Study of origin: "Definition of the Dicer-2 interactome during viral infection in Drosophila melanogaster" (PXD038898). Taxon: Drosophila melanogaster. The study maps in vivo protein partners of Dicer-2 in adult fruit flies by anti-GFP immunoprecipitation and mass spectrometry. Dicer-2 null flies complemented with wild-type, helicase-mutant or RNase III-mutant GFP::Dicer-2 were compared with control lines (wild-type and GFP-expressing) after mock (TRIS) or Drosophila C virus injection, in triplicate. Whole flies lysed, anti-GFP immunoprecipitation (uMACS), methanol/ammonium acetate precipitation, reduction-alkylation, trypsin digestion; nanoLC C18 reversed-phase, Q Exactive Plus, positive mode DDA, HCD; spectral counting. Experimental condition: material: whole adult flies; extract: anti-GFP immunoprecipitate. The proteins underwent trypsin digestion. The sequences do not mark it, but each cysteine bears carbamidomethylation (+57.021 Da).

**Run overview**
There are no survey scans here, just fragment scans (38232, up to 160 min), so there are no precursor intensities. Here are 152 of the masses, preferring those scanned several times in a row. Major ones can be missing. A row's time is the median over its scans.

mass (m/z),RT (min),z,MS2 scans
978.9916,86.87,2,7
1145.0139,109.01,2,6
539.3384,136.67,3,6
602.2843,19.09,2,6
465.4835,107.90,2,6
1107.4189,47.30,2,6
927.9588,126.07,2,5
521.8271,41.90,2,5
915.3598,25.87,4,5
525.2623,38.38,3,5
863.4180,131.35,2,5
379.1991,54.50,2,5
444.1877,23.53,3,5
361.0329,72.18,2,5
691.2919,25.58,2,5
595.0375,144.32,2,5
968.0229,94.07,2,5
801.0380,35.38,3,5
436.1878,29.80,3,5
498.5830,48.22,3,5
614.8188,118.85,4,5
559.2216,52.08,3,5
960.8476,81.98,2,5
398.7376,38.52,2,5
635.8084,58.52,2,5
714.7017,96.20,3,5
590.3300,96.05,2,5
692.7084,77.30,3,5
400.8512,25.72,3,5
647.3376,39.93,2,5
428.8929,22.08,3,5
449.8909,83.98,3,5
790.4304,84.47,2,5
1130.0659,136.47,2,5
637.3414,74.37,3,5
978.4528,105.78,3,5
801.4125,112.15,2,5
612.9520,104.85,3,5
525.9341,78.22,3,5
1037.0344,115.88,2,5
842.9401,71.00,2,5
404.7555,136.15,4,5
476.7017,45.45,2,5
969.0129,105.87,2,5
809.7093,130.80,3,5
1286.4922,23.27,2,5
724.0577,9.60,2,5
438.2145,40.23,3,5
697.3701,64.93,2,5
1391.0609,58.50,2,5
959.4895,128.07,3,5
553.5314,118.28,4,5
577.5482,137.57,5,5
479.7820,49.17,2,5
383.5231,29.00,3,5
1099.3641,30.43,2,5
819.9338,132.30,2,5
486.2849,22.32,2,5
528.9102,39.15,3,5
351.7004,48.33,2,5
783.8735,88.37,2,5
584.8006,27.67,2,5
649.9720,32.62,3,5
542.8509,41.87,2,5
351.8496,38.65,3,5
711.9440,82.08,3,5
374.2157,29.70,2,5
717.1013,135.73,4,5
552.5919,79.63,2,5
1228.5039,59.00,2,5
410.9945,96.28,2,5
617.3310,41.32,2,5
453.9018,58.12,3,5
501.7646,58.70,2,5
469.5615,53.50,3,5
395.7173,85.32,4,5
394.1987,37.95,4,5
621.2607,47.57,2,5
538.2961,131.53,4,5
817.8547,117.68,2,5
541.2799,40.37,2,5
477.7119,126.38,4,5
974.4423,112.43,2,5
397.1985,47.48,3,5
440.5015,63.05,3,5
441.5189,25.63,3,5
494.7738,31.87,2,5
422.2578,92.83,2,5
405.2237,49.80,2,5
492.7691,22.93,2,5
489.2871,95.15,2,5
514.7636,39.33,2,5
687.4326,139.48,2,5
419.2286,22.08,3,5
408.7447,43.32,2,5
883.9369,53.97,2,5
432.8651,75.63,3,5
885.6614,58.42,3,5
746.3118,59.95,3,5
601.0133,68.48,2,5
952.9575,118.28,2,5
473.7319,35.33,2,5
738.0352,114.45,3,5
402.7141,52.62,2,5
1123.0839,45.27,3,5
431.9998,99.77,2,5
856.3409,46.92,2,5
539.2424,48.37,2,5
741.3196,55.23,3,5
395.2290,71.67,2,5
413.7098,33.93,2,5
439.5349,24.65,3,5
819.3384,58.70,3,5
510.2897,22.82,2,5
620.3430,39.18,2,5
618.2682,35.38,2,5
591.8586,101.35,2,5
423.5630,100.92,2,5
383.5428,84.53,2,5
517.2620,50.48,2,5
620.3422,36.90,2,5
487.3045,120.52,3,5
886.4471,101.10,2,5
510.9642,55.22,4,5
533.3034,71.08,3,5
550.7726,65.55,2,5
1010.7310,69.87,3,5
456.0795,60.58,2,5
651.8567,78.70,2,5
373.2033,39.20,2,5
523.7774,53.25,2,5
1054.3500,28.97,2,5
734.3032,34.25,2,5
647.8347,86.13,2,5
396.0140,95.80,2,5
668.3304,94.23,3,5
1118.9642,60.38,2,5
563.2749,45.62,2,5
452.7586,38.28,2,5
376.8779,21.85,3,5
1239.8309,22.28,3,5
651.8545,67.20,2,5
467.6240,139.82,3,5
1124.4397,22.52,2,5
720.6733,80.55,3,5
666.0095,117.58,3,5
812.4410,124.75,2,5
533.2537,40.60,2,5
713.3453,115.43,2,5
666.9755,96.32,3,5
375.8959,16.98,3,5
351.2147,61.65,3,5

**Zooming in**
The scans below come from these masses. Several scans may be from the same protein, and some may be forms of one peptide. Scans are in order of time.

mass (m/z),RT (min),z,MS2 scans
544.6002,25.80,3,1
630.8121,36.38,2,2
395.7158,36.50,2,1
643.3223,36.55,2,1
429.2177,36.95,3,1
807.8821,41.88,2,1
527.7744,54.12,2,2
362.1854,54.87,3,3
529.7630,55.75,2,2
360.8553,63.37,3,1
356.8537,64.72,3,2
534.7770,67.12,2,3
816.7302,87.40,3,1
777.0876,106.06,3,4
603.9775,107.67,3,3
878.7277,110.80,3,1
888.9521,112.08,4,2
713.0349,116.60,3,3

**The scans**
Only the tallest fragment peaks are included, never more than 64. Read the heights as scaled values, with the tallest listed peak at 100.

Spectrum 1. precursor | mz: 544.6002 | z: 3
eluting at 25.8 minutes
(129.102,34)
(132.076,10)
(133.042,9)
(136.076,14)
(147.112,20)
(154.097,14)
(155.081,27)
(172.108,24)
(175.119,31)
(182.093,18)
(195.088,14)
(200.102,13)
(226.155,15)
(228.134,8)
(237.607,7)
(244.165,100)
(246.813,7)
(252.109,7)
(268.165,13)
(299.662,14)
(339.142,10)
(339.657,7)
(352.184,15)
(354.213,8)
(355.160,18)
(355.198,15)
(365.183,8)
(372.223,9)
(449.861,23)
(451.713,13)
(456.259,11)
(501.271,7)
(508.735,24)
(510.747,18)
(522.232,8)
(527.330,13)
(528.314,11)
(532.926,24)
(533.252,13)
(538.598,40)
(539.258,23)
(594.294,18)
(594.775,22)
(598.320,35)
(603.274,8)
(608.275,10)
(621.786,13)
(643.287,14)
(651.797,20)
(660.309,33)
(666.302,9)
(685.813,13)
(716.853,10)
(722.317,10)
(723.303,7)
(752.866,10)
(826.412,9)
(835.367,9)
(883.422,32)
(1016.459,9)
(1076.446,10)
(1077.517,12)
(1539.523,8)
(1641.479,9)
Match: QAINQGHGNNPEQPK (very strong, 99%)
From: Protein cup (cup, Q9VMA3)
Fragment ions:
mz,ion
147.112,y1+
244.165,y2+
372.223,y3+
501.271,y4+
598.320,y5+
299.662,y5++
826.412,y7+
883.422,y8+
510.747,y9++
1077.517,y10+
539.258,y10++
660.309,y12++
716.853,y13++
200.102,b2+
129.102,y1-H2O+
226.155,y2-H2O+
354.213,y3-H2O+
355.198,y3-NH3+
594.775,y11-NH3++
651.797,y12-NH3++
182.093,b2-H2O+
594.294,b6-H2O+
451.713,b9-H2O++
1016.459,b10-H2O+
508.735,b10-H2O++
621.786,b12-H2O++
685.813,b13-H2O++
172.108,a2+
538.598,parent-H2O+++
195.088,internal-GH
228.134,internal-IN
252.109,internal-GHG
355.160,internal-PEQ

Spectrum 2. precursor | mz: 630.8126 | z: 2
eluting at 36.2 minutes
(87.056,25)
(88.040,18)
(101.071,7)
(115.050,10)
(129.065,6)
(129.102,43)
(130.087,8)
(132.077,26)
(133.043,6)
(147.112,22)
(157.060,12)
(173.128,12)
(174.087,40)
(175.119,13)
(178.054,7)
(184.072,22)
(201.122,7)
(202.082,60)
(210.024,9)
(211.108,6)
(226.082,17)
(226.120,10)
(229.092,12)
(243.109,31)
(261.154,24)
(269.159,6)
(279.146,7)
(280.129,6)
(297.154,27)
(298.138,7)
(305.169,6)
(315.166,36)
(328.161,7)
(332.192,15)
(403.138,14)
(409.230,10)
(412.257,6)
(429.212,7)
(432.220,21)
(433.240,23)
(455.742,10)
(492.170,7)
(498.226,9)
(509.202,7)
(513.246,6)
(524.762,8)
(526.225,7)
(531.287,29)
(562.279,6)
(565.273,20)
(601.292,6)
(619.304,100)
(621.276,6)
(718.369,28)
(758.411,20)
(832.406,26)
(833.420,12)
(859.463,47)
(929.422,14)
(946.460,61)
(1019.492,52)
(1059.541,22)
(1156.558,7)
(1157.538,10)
Match: NSLNNVGETANK (very strong, 99%)
From: Protein cup (cup, Q9VMA3)
Fragment ions:
mz,ion
147.112,y1+
261.154,y2+
332.192,y3+
433.240,y4+
562.279,y5+
619.304,y6+
718.369,y7+
832.406,y8+
946.460,y9+
1059.541,y10+
202.082,b2+
315.166,b3+
429.212,b4+
929.422,b9+
129.102,y1-H2O+
130.087,y1-NH3+
601.292,y6-H2O+
565.273,y11-NH3++
184.072,b2-H2O+
297.154,b3-H2O+
298.138,b3-NH3+
526.225,b5-NH3+
87.056,a1+
174.087,a2+
173.128,internal-SL-CO
201.122,internal-SL
229.092,internal-NN
328.161,internal-NNV

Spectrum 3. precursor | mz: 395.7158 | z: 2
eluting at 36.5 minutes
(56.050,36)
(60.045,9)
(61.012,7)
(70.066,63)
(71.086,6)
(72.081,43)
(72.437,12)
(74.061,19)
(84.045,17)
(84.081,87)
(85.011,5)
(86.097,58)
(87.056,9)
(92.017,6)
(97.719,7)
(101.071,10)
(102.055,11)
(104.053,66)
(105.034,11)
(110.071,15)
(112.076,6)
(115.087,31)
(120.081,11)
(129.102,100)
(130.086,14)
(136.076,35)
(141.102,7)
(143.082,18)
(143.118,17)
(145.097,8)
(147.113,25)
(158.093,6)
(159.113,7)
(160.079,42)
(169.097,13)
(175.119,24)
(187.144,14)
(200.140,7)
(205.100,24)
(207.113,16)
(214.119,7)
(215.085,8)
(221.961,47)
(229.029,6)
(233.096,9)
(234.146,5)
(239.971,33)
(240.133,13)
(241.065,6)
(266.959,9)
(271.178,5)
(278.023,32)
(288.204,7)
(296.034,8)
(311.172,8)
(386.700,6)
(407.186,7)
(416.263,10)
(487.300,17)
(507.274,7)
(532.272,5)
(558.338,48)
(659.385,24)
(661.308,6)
Match: MTAAQLR (very strong, 99%)
From: Something that sticks like glue, isoform A (snama, Q9XZ21)
Fragment ions:
mz,ion
175.119,y1+
288.204,y2+
416.263,y3+
487.300,y4+
558.338,y5+
659.385,y6+
233.096,b2+
158.093,y1-NH3+
271.178,y2-NH3+
215.085,b2-H2O+
205.100,a2+
74.061,Imm-T
84.045,Imm-Q-NH3
86.097,Imm-L/I
101.071,Imm-Q
104.053,Imm-M

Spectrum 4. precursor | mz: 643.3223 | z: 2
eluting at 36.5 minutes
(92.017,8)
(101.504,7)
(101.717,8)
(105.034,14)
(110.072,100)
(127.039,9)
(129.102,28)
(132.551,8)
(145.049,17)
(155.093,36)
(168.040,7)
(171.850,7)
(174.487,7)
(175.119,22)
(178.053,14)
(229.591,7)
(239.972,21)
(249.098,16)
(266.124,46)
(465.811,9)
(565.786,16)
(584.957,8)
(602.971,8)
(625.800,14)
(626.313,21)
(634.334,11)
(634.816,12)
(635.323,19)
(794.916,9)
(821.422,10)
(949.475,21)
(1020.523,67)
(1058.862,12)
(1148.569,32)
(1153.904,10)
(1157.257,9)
Match: HQAQQQYLNR (very strong, 99%)
From: Protein cup (cup, Q9VMA3)
Fragment ions:
mz,ion
175.119,y1+
821.422,y6+
949.475,y7+
1020.523,y8+
1148.569,y9+
266.124,b2+
249.098,b2-NH3+
634.816,parent-NH3++
110.072,Imm-H
635.323,parent-NH3++ M+1

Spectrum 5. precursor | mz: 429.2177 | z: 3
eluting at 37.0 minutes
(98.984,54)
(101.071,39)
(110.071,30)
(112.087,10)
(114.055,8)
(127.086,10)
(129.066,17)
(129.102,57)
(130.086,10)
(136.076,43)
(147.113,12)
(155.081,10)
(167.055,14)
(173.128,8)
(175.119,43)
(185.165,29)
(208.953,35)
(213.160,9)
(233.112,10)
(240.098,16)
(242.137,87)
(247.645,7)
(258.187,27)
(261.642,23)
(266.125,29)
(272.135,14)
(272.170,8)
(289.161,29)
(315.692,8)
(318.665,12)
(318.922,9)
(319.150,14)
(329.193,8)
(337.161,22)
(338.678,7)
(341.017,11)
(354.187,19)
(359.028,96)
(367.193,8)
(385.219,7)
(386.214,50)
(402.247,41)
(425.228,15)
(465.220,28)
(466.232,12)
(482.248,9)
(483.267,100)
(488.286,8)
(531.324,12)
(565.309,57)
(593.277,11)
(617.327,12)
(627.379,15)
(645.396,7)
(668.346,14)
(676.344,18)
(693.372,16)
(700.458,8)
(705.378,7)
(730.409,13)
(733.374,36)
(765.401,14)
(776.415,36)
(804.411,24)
Match: HQAQQQYLNR (very strong, 99%)
From: Protein cup (cup, Q9VMA3)
Fragment ions:
mz,ion
175.119,y1+
289.161,y2+
402.247,y3+
565.309,y4+
693.372,y5+
266.125,b2+
337.161,b3+
465.220,b4+
233.112,b4++
593.277,b5+
272.135,y2-NH3+
385.219,y3-NH3+
676.344,y5-NH3+
338.678,y5-NH3++
319.150,b3-H2O+
101.071,Imm-Q
110.071,Imm-H
112.087,Imm-R-NH3
136.076,Imm-Y
Likely also present: GGPRGPPGGAPGGPR (3+), giving y2+ 272.170, y3+ 329.193, y4+ 386.214, b5+ 425.228, y5+ 483.267, y8+ 668.346, b9+ 733.374, y9+ 765.401, b10+ 804.411

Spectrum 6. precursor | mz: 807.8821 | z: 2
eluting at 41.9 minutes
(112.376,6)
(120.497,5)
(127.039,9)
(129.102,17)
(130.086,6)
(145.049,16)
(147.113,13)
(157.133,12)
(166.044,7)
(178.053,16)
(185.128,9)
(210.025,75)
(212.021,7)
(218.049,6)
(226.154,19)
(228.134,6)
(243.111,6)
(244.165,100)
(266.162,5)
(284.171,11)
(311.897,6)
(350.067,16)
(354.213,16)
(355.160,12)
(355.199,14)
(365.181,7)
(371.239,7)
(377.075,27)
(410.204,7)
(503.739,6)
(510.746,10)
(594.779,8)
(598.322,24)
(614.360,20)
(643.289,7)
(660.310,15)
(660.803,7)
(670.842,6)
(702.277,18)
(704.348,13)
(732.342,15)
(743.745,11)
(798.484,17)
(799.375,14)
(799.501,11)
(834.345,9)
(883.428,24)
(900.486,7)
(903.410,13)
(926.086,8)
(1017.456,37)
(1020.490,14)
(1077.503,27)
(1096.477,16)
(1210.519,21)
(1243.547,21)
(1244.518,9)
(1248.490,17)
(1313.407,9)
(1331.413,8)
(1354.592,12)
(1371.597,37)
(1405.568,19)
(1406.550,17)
Relative to scan 1, the neutral mass is about 17.03 Da lighter. The peaks in common include scan 1's y1+, y2+, y5+, y8+, y9++, y10+ and y12++.
Match: (-17.03)-QAINQGHGNNPEQPK (very strong, 99%)
From: Protein cup (cup, Q9VMA3)
Fragment ions:
mz,ion
147.113,y1+
244.165,y2+
598.322,y5+
883.428,y8+
1020.490,y9+
510.746,y9++
1077.503,y10+
660.310,y12++
410.204,b4+
732.342,b7+
903.410,b9+
1017.456,b10+
1243.547,b12+
1371.597,b13+
129.102,y1-H2O+
130.086,y1-NH3+
226.154,y2-H2O+
354.213,y3-H2O+
355.199,y3-NH3+
594.779,y11-NH3++
1096.477,b11-H2O+
1354.592,b13-NH3+
704.348,a7+
799.375,parent-NH3++
157.133,internal-AI-CO
185.128,internal-AI
228.134,internal-IN
243.111,internal-NQ
355.160,internal-PEQ

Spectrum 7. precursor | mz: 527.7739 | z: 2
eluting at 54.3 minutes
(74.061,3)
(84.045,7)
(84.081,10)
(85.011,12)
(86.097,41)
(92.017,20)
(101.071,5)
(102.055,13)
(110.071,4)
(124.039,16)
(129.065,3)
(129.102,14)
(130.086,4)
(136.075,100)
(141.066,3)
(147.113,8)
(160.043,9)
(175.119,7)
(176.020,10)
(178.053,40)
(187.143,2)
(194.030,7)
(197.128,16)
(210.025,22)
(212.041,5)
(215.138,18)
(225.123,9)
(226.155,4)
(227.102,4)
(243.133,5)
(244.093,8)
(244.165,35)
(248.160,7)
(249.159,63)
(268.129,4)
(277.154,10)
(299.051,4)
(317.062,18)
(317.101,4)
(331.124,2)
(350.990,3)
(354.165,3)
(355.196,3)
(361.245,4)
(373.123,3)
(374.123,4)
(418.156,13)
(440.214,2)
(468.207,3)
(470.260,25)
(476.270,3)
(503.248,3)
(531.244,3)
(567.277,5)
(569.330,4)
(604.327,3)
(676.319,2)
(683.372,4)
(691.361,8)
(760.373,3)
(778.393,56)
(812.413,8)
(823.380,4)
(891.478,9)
Match: YLSSQDITK (very strong, 99%)
From: LD15586p (l(2)k09913, Q7K274)
Fragment ions:
mz,ion
147.113,y1+
248.160,y2+
361.245,y3+
476.270,y4+
604.327,y5+
691.361,y6+
778.393,y7+
891.478,y8+
277.154,b2+
129.102,y1-H2O+
130.086,y1-NH3+
249.159,a2+
187.143,internal-IT-CO
197.128,internal-IT-H2O
215.138,internal-IT
244.093,internal-QD
331.124,internal-SQD
418.156,internal-SSQD
74.061,Imm-T
84.045,Imm-Q-NH3
84.081,Imm-K-NH3
86.097,Imm-L/I
101.071,Imm-Q
136.075,Imm-Y
Likely also present: ELENVPEPK (2+), giving b2+ 243.133, y2+ 244.165, y4+ 470.260, y5+ 569.330, y6+ 683.372, y7+ 812.413

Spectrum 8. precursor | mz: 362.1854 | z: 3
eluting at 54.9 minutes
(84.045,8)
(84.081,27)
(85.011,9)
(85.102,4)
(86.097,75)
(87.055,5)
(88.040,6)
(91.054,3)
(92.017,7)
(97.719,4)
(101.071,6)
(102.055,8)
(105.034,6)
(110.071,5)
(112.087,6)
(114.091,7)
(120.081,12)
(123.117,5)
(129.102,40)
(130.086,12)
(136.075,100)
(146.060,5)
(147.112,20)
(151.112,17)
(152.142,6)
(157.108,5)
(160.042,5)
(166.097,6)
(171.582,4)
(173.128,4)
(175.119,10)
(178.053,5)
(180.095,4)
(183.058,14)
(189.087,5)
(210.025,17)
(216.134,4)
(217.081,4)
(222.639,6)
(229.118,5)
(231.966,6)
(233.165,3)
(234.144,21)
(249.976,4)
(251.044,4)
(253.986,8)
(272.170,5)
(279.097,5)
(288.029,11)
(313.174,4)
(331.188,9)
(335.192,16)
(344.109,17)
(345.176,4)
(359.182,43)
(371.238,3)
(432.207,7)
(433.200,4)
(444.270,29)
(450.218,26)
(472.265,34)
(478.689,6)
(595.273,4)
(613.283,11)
Match: RW(+15.99)IYDTSK (moderate, 75%)
Fragment ions:
mz,ion
147.112,y1+
234.144,y2+
335.192,y3+
450.218,y4+
613.283,y5+
359.182,b2+
180.095,b2++
472.265,b3+
129.102,y1-H2O+
130.086,y1-NH3+
216.134,y2-H2O+
432.207,y4-H2O+
595.273,y5-H2O+
171.582,b2-NH3++
331.188,a2+
444.270,a3+
189.087,internal-TS
217.081,internal-DT
279.097,internal-YD
84.081,Imm-K-NH3
86.097,Imm-L/I
88.040,Imm-D
112.087,Imm-R-NH3
136.075,Imm-Y

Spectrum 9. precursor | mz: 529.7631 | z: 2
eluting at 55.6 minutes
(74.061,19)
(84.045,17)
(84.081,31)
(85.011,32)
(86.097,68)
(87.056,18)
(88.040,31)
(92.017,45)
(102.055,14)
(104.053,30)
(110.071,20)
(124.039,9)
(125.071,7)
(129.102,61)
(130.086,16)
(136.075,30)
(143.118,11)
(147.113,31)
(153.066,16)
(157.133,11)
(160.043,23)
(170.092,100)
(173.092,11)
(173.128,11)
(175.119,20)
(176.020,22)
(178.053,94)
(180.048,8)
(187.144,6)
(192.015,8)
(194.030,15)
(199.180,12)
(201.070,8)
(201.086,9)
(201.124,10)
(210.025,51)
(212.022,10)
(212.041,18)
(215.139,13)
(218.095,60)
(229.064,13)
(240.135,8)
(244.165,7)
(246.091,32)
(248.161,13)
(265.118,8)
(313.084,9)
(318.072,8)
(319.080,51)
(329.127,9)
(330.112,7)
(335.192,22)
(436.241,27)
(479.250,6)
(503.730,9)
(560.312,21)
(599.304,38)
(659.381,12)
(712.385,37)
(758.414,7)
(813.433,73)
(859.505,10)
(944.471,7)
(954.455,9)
Match: NMTLYTSTK (very strong, 99%)
From: LD15586p (l(2)k09913, Q7K274)
Fragment ions:
mz,ion
147.113,y1+
248.161,y2+
335.192,y3+
436.241,y4+
599.304,y5+
712.385,y6+
813.433,y7+
944.471,y8+
246.091,b2+
129.102,y1-H2O+
130.086,y1-NH3+
229.064,b2-NH3+
329.127,b3-H2O+
330.112,b3-NH3+
87.056,a1+
218.095,a2+
479.250,internal-TLYT
74.061,Imm-T
84.081,Imm-K-NH3
86.097,Imm-L/I
104.053,Imm-M
136.075,Imm-Y

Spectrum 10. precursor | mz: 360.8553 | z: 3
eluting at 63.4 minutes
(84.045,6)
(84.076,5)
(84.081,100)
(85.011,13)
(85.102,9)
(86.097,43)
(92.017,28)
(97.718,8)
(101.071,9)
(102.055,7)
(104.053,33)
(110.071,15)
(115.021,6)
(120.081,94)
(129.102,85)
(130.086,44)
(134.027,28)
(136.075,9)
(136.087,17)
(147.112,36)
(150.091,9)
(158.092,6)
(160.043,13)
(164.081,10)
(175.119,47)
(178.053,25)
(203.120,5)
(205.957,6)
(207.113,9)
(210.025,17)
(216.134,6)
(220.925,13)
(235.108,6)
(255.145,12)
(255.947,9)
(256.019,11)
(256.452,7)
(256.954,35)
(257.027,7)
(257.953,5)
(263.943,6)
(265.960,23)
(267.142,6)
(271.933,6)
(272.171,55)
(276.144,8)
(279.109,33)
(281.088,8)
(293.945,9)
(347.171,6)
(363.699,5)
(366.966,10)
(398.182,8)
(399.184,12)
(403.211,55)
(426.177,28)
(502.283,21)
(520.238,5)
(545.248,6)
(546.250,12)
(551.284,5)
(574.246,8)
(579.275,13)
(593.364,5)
Match: SKESFVMPR (moderate, 80%)
From: Protein cup (cup, Q9VMA3), if the peptide is right
Fragment ions:
mz,ion
175.119,y1+
272.171,y2+
403.211,y3+
502.283,y4+
216.134,b2+
579.275,b5+
158.092,y1-NH3+
255.145,y2-NH3+
551.284,a5+
84.045,Imm-E-H2O
84.081,Imm-K-NH3
102.055,Imm-E
104.053,Imm-M
120.081,Imm-F

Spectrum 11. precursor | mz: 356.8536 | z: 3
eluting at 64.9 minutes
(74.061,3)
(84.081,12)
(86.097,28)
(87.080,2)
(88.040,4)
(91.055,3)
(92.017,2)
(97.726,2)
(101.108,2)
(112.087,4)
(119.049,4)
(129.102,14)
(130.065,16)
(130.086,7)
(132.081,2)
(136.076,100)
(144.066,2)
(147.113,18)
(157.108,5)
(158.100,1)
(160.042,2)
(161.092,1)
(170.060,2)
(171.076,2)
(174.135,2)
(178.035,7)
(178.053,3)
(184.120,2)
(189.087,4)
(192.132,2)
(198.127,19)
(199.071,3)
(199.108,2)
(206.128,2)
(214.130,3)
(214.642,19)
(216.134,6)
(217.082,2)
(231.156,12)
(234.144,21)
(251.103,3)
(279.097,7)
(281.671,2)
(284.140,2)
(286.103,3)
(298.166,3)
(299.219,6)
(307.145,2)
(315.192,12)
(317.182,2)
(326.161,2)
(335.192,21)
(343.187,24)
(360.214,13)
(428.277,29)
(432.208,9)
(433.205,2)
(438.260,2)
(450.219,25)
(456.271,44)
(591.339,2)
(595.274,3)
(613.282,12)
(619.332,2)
Match: RWIYDTSK (very strong, 99%)
Fragment ions:
mz,ion
147.113,y1+
74.061,y1++
234.144,y2+
335.192,y3+
450.219,y4+
613.282,y5+
307.145,y5++
343.187,b2+
456.271,b3+
619.332,b4+
129.102,y1-H2O+
130.086,y1-NH3+
216.134,y2-H2O+
317.182,y3-H2O+
432.208,y4-H2O+
595.274,y5-H2O+
326.161,b2-NH3+
438.260,b3-H2O+
315.192,a2+
428.277,a3+
591.339,a4+
161.092,internal-TS-CO
171.076,internal-TS-H2O
189.087,internal-TS
199.071,internal-DT-H2O
217.082,internal-DT
251.103,internal-YD-CO
279.097,internal-YD
84.081,Imm-K-NH3
86.097,Imm-L/I
88.040,Imm-D
101.108,Imm-K
112.087,Imm-R-NH3
136.076,Imm-Y

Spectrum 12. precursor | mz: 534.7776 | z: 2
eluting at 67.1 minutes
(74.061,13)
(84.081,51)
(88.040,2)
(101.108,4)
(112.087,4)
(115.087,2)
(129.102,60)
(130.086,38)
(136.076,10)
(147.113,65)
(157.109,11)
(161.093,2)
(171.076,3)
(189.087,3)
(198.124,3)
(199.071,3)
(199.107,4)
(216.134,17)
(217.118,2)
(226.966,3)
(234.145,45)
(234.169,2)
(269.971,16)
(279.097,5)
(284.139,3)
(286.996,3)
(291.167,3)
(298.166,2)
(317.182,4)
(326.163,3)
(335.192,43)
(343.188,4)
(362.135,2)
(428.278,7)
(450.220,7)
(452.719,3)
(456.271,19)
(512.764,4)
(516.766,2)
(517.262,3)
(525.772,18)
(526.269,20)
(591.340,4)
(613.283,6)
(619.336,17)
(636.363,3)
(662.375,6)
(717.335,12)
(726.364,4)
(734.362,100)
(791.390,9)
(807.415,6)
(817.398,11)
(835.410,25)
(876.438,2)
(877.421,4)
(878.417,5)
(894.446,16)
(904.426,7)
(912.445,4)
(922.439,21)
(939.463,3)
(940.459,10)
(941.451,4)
Same neutral mass as scan 11, in a different charge state, but 2 min later. The peaks in common include scan 11's b2+, b3+, b4+, y1+, y2+, y3+, y4+ and y5+.
Match: RWIYDTSK (very strong, 99%)
Fragment ions:
mz,ion
147.113,y1+
234.145,y2+
335.192,y3+
450.220,y4+
613.283,y5+
726.364,y6+
912.445,y7+
343.188,b2+
456.271,b3+
619.336,b4+
734.362,b5+
835.410,b6+
922.439,b7+
129.102,y1-H2O+
130.086,y1-NH3+
216.134,y2-H2O+
217.118,y2-NH3+
317.182,y3-H2O+
326.163,b2-NH3+
717.335,b5-NH3+
817.398,b6-H2O+
904.426,b7-H2O+
452.719,b7-H2O++
428.278,a3+
591.340,a4+
807.415,a6+
894.446,a7+
525.772,parent-H2O++
526.269,parent-NH3++
161.093,internal-TS-CO
171.076,internal-TS-H2O
189.087,internal-TS
279.097,internal-YD
74.061,Imm-T
84.081,Imm-K-NH3
88.040,Imm-D
101.108,Imm-K
112.087,Imm-R-NH3
136.076,Imm-Y

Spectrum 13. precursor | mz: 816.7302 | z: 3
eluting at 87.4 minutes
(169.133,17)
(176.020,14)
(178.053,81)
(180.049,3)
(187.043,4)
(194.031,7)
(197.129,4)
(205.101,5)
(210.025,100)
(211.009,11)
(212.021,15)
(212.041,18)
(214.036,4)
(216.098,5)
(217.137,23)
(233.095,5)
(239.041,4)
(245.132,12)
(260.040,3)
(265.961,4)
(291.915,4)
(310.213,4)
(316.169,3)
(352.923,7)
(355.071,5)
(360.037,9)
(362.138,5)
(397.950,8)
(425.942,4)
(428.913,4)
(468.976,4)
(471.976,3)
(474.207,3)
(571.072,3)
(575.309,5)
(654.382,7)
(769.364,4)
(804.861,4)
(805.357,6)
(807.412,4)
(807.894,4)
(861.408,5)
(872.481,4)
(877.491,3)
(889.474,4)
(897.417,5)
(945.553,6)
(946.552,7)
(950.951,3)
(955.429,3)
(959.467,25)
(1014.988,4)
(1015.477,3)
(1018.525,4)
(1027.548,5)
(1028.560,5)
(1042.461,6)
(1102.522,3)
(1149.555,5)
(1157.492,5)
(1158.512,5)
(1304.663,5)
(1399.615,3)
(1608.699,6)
Match: IMASQPVINDTEMETNVGKENK (strong, 90%)
From: Something that sticks like glue, isoform A (snama, Q9XZ21)
Fragment ions:
mz,ion
575.309,y5+
889.474,y8+
1018.525,y9+
1149.555,y10+
1608.699,y14+
804.861,y14++
861.408,y15++
959.467,y17++
1102.522,y20++
245.132,b2+
316.169,b3+
950.951,y17-NH3++
1014.988,y18-NH3++
217.137,a2+
805.357,y14++ M+1

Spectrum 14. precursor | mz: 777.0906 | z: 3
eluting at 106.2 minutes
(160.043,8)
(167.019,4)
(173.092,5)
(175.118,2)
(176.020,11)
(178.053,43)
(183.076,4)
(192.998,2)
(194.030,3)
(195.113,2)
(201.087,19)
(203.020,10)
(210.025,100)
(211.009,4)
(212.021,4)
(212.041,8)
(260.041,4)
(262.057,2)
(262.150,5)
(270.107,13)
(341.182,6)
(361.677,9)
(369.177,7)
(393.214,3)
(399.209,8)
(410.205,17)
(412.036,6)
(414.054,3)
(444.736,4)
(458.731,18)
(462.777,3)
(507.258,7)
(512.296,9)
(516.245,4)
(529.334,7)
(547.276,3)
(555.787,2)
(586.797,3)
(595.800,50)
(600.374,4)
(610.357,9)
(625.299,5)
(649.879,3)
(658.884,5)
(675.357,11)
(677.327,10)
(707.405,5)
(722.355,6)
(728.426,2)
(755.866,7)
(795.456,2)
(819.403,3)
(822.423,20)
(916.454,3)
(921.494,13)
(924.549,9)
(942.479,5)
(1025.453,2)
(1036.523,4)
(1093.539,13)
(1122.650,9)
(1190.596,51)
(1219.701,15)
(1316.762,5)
Match: GKFEYPPPPPPPTPVQAPLATK (very strong, 99%)
From: Protein cup (cup, Q9VMA3)
Fragment ions:
mz,ion
529.334,y5+
600.374,y6+
728.426,y7+
924.549,y9+
462.777,y9++
1122.650,y11+
1219.701,y12+
610.357,y12++
1316.762,y13+
658.884,y13++
707.405,y14++
625.299,b5+
722.355,b6+
361.677,b6++
819.403,b7+
410.205,b7++
916.454,b8+
458.731,b8++
507.258,b9++
555.787,b10++
649.879,y13-H2O++
795.456,y16-H2O++
1093.539,b10-NH3+
547.276,b10-NH3++
1190.596,b11-NH3+
595.800,b11-NH3++
173.092,internal-AT
195.113,internal-PP
393.214,internal-PPPT

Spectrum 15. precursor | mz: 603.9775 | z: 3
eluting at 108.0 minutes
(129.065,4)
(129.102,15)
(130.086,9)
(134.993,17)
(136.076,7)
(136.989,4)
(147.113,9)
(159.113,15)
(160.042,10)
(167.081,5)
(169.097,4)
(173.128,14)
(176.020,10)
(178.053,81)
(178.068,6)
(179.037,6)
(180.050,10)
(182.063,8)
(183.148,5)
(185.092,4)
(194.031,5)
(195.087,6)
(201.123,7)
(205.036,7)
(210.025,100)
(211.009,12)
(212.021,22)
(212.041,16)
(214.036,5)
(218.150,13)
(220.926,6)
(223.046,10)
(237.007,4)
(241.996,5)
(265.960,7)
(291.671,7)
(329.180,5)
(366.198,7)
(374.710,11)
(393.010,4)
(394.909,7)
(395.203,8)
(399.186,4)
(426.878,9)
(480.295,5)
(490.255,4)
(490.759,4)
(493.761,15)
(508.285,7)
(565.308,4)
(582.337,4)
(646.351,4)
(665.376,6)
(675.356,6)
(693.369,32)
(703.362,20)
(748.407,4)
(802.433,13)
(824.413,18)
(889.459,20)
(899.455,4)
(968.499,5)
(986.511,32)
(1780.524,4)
Match: SLGHIGQMPSVDQLEAK (very strong, 99%)
From: Protein cup (cup, Q9VMA3)
Fragment ions:
mz,ion
147.113,y1+
218.150,y2+
703.362,y6+
802.433,y7+
889.459,y8+
986.511,y9+
493.761,y9++
201.123,b2+
395.203,b4+
508.285,b5+
565.308,b6+
693.369,b7+
824.413,b8+
129.102,y1-H2O+
130.086,y1-NH3+
329.180,y3-H2O+
968.499,y9-H2O+
675.356,b7-H2O+
173.128,a2+
480.295,a5+
665.376,a7+
399.186,internal-PSVD

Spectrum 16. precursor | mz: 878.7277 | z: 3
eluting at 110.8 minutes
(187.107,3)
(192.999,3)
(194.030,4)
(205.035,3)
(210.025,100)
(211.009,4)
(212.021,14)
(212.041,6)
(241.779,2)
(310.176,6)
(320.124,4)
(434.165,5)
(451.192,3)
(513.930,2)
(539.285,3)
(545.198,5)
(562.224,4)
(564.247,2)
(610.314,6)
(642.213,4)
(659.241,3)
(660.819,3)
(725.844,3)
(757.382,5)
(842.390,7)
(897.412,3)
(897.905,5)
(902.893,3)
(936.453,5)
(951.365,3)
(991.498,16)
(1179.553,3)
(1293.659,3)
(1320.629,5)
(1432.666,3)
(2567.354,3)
Match: FGDNQNFQSFESNQPHFATQYK (strong, 90%)
From: Protein cup (cup, Q9VMA3)
Fragment ions:
mz,ion
310.176,y2+
539.285,y4+
610.314,y5+
757.382,y6+
991.498,y8+
1320.629,y11+
660.819,y11++
842.390,y14++
320.124,b3+
434.165,b4+
562.224,b5+
897.412,y15-H2O++
897.905,y15-NH3++
545.198,b5-NH3+
659.241,b6-NH3+

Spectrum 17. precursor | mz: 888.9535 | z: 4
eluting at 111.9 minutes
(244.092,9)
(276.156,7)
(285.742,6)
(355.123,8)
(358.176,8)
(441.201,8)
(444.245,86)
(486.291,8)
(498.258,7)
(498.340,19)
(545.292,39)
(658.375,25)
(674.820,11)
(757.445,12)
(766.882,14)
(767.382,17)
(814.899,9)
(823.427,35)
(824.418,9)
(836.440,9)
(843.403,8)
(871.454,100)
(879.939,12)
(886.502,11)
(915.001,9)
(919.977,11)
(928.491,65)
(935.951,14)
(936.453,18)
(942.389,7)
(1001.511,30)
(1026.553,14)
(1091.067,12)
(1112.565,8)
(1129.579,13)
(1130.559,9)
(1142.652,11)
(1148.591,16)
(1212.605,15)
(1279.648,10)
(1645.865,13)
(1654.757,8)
Match: IATNAGATDRPAHQQLPLPVEDQQDEVLTPAEK (strong, 90%)
From: Protein cup (cup, Q9VMA3)
Fragment ions:
mz,ion
276.156,y2+
444.245,y4+
545.292,y5+
658.375,y6+
757.445,y7+
886.502,y8+
1001.511,y9+
1129.579,y10+
766.882,b15++
1645.865,b16+
823.427,b16++
928.491,b18++
1026.553,b20++
1091.067,b21++
1148.591,b22++
1212.605,b23++
1112.565,y10-NH3+
1130.559,y20-NH3++
814.899,b16-NH3++
919.977,b18-NH3++
244.092,internal-DQ
441.201,internal-PVED
767.382,b15++ M+1

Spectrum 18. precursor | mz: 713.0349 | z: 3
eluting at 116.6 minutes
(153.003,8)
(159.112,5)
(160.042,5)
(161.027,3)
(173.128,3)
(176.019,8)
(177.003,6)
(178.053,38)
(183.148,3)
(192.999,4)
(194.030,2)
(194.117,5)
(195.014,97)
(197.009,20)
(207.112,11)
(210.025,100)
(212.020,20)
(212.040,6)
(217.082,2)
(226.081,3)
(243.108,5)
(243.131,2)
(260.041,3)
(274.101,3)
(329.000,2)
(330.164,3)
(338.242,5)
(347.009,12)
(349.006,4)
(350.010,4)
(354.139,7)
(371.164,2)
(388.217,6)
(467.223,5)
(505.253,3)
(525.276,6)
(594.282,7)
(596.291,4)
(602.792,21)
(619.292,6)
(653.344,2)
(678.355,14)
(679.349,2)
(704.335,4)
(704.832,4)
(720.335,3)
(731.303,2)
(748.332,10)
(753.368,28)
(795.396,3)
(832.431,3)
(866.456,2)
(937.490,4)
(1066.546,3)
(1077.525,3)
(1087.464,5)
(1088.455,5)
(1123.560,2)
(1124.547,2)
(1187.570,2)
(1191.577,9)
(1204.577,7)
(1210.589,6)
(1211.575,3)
Match: QNQILESISGEAIPMHGPSK as its M+1 isotope (strong, 90%)
From: Protein cup (cup, Q9VMA3)
Fragment ions:
mz,ion
388.217,y4+
525.276,y5+
753.368,y7+
866.456,y8+
937.490,y9+
1066.546,y10+
1123.560,y11+
1210.589,y12+
243.108,b2+
371.164,b3+
653.344,y13-H2O++
226.081,b2-NH3+
354.139,b3-NH3+
467.223,b4-NH3+
795.396,b7-H2O+

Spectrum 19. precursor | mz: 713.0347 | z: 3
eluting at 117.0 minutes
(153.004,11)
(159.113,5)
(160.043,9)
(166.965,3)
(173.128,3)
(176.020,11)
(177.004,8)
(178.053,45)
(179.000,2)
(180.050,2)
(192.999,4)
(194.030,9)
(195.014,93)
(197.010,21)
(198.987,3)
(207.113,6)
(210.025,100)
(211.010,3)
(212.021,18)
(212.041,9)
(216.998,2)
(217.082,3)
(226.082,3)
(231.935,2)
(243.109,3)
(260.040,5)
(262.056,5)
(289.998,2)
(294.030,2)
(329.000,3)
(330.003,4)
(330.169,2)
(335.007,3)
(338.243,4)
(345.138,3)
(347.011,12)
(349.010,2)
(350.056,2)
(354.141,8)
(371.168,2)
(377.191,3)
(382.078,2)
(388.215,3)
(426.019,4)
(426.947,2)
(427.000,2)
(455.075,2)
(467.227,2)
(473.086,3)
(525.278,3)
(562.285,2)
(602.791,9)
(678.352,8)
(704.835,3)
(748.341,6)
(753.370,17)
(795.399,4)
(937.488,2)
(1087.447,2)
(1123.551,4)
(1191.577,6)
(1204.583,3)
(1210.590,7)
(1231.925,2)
Match: QNQILESISGEAIPMHGPSK as its M+1 isotope (strong, 90%)
From: Protein cup (cup, Q9VMA3)
Fragment ions:
mz,ion
388.215,y4+
525.278,y5+
753.370,y7+
377.191,y7++
937.488,y9+
1123.551,y11+
562.285,y11++
1210.590,y12+
243.109,b2+
371.168,b3+
226.082,b2-NH3+
354.141,b3-NH3+
467.227,b4-NH3+
795.399,b7-H2O+

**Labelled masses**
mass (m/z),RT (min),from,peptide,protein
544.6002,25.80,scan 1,QAINQGHGNNPEQPK,cup
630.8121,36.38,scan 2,NSLNNVGETANK,cup
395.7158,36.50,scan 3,MTAAQLR,snama
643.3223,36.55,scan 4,HQAQQQYLNR,cup
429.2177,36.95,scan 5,HQAQQQYLNR,cup
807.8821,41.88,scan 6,(-17.03)-QAINQGHGNNPEQPK,cup
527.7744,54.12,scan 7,YLSSQDITK,LD15586p (Q7K274)
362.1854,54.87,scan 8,RW(+15.99)IYDTSK (uncertain),-
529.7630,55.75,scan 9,NMTLYTSTK,LD15586p (Q7K274)
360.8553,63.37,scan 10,SKESFVMPR (uncertain),"cup, if the peptide is right"
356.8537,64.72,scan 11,RWIYDTSK,-
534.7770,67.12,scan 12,RWIYDTSK,-
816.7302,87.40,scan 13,IMASQPVINDTEMETNVGKENK,snama
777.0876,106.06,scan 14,GKFEYPPPPPPPTPVQAPLATK,cup
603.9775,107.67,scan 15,SLGHIGQMPSVDQLEAK,cup
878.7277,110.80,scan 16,FGDNQNFQSFESNQPHFATQYK,cup
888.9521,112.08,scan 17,IATNAGATDRPAHQQLPLPVEDQQDEVLTPAEK,cup
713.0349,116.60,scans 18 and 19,QNQILESISGEAIPMHGPSK as its M+1 isotope,cup

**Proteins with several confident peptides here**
- Scans 1, 2, 4, 5, 6, 14, 15, 16, 17, 18 and 19: 8 peptides of Protein cup (cup, Q9VMA3). These scans cover residues 17-71, 210-229, 736-767, 771-782, 987-996 and 1042-1063 of its 1117 residues. Scan 10 may belong here too.
- Scans 3 and 13: 2 peptides of Something that sticks like glue, isoform A (snama, Q9XZ21). These scans cover residues 758-764 and 787-808 of its 1231 residues.
- Scans 7 and 9: 2 peptides of LD15586p (l(2)k09913, Q7K274). These scans cover residues 110-127 of its 389 residues.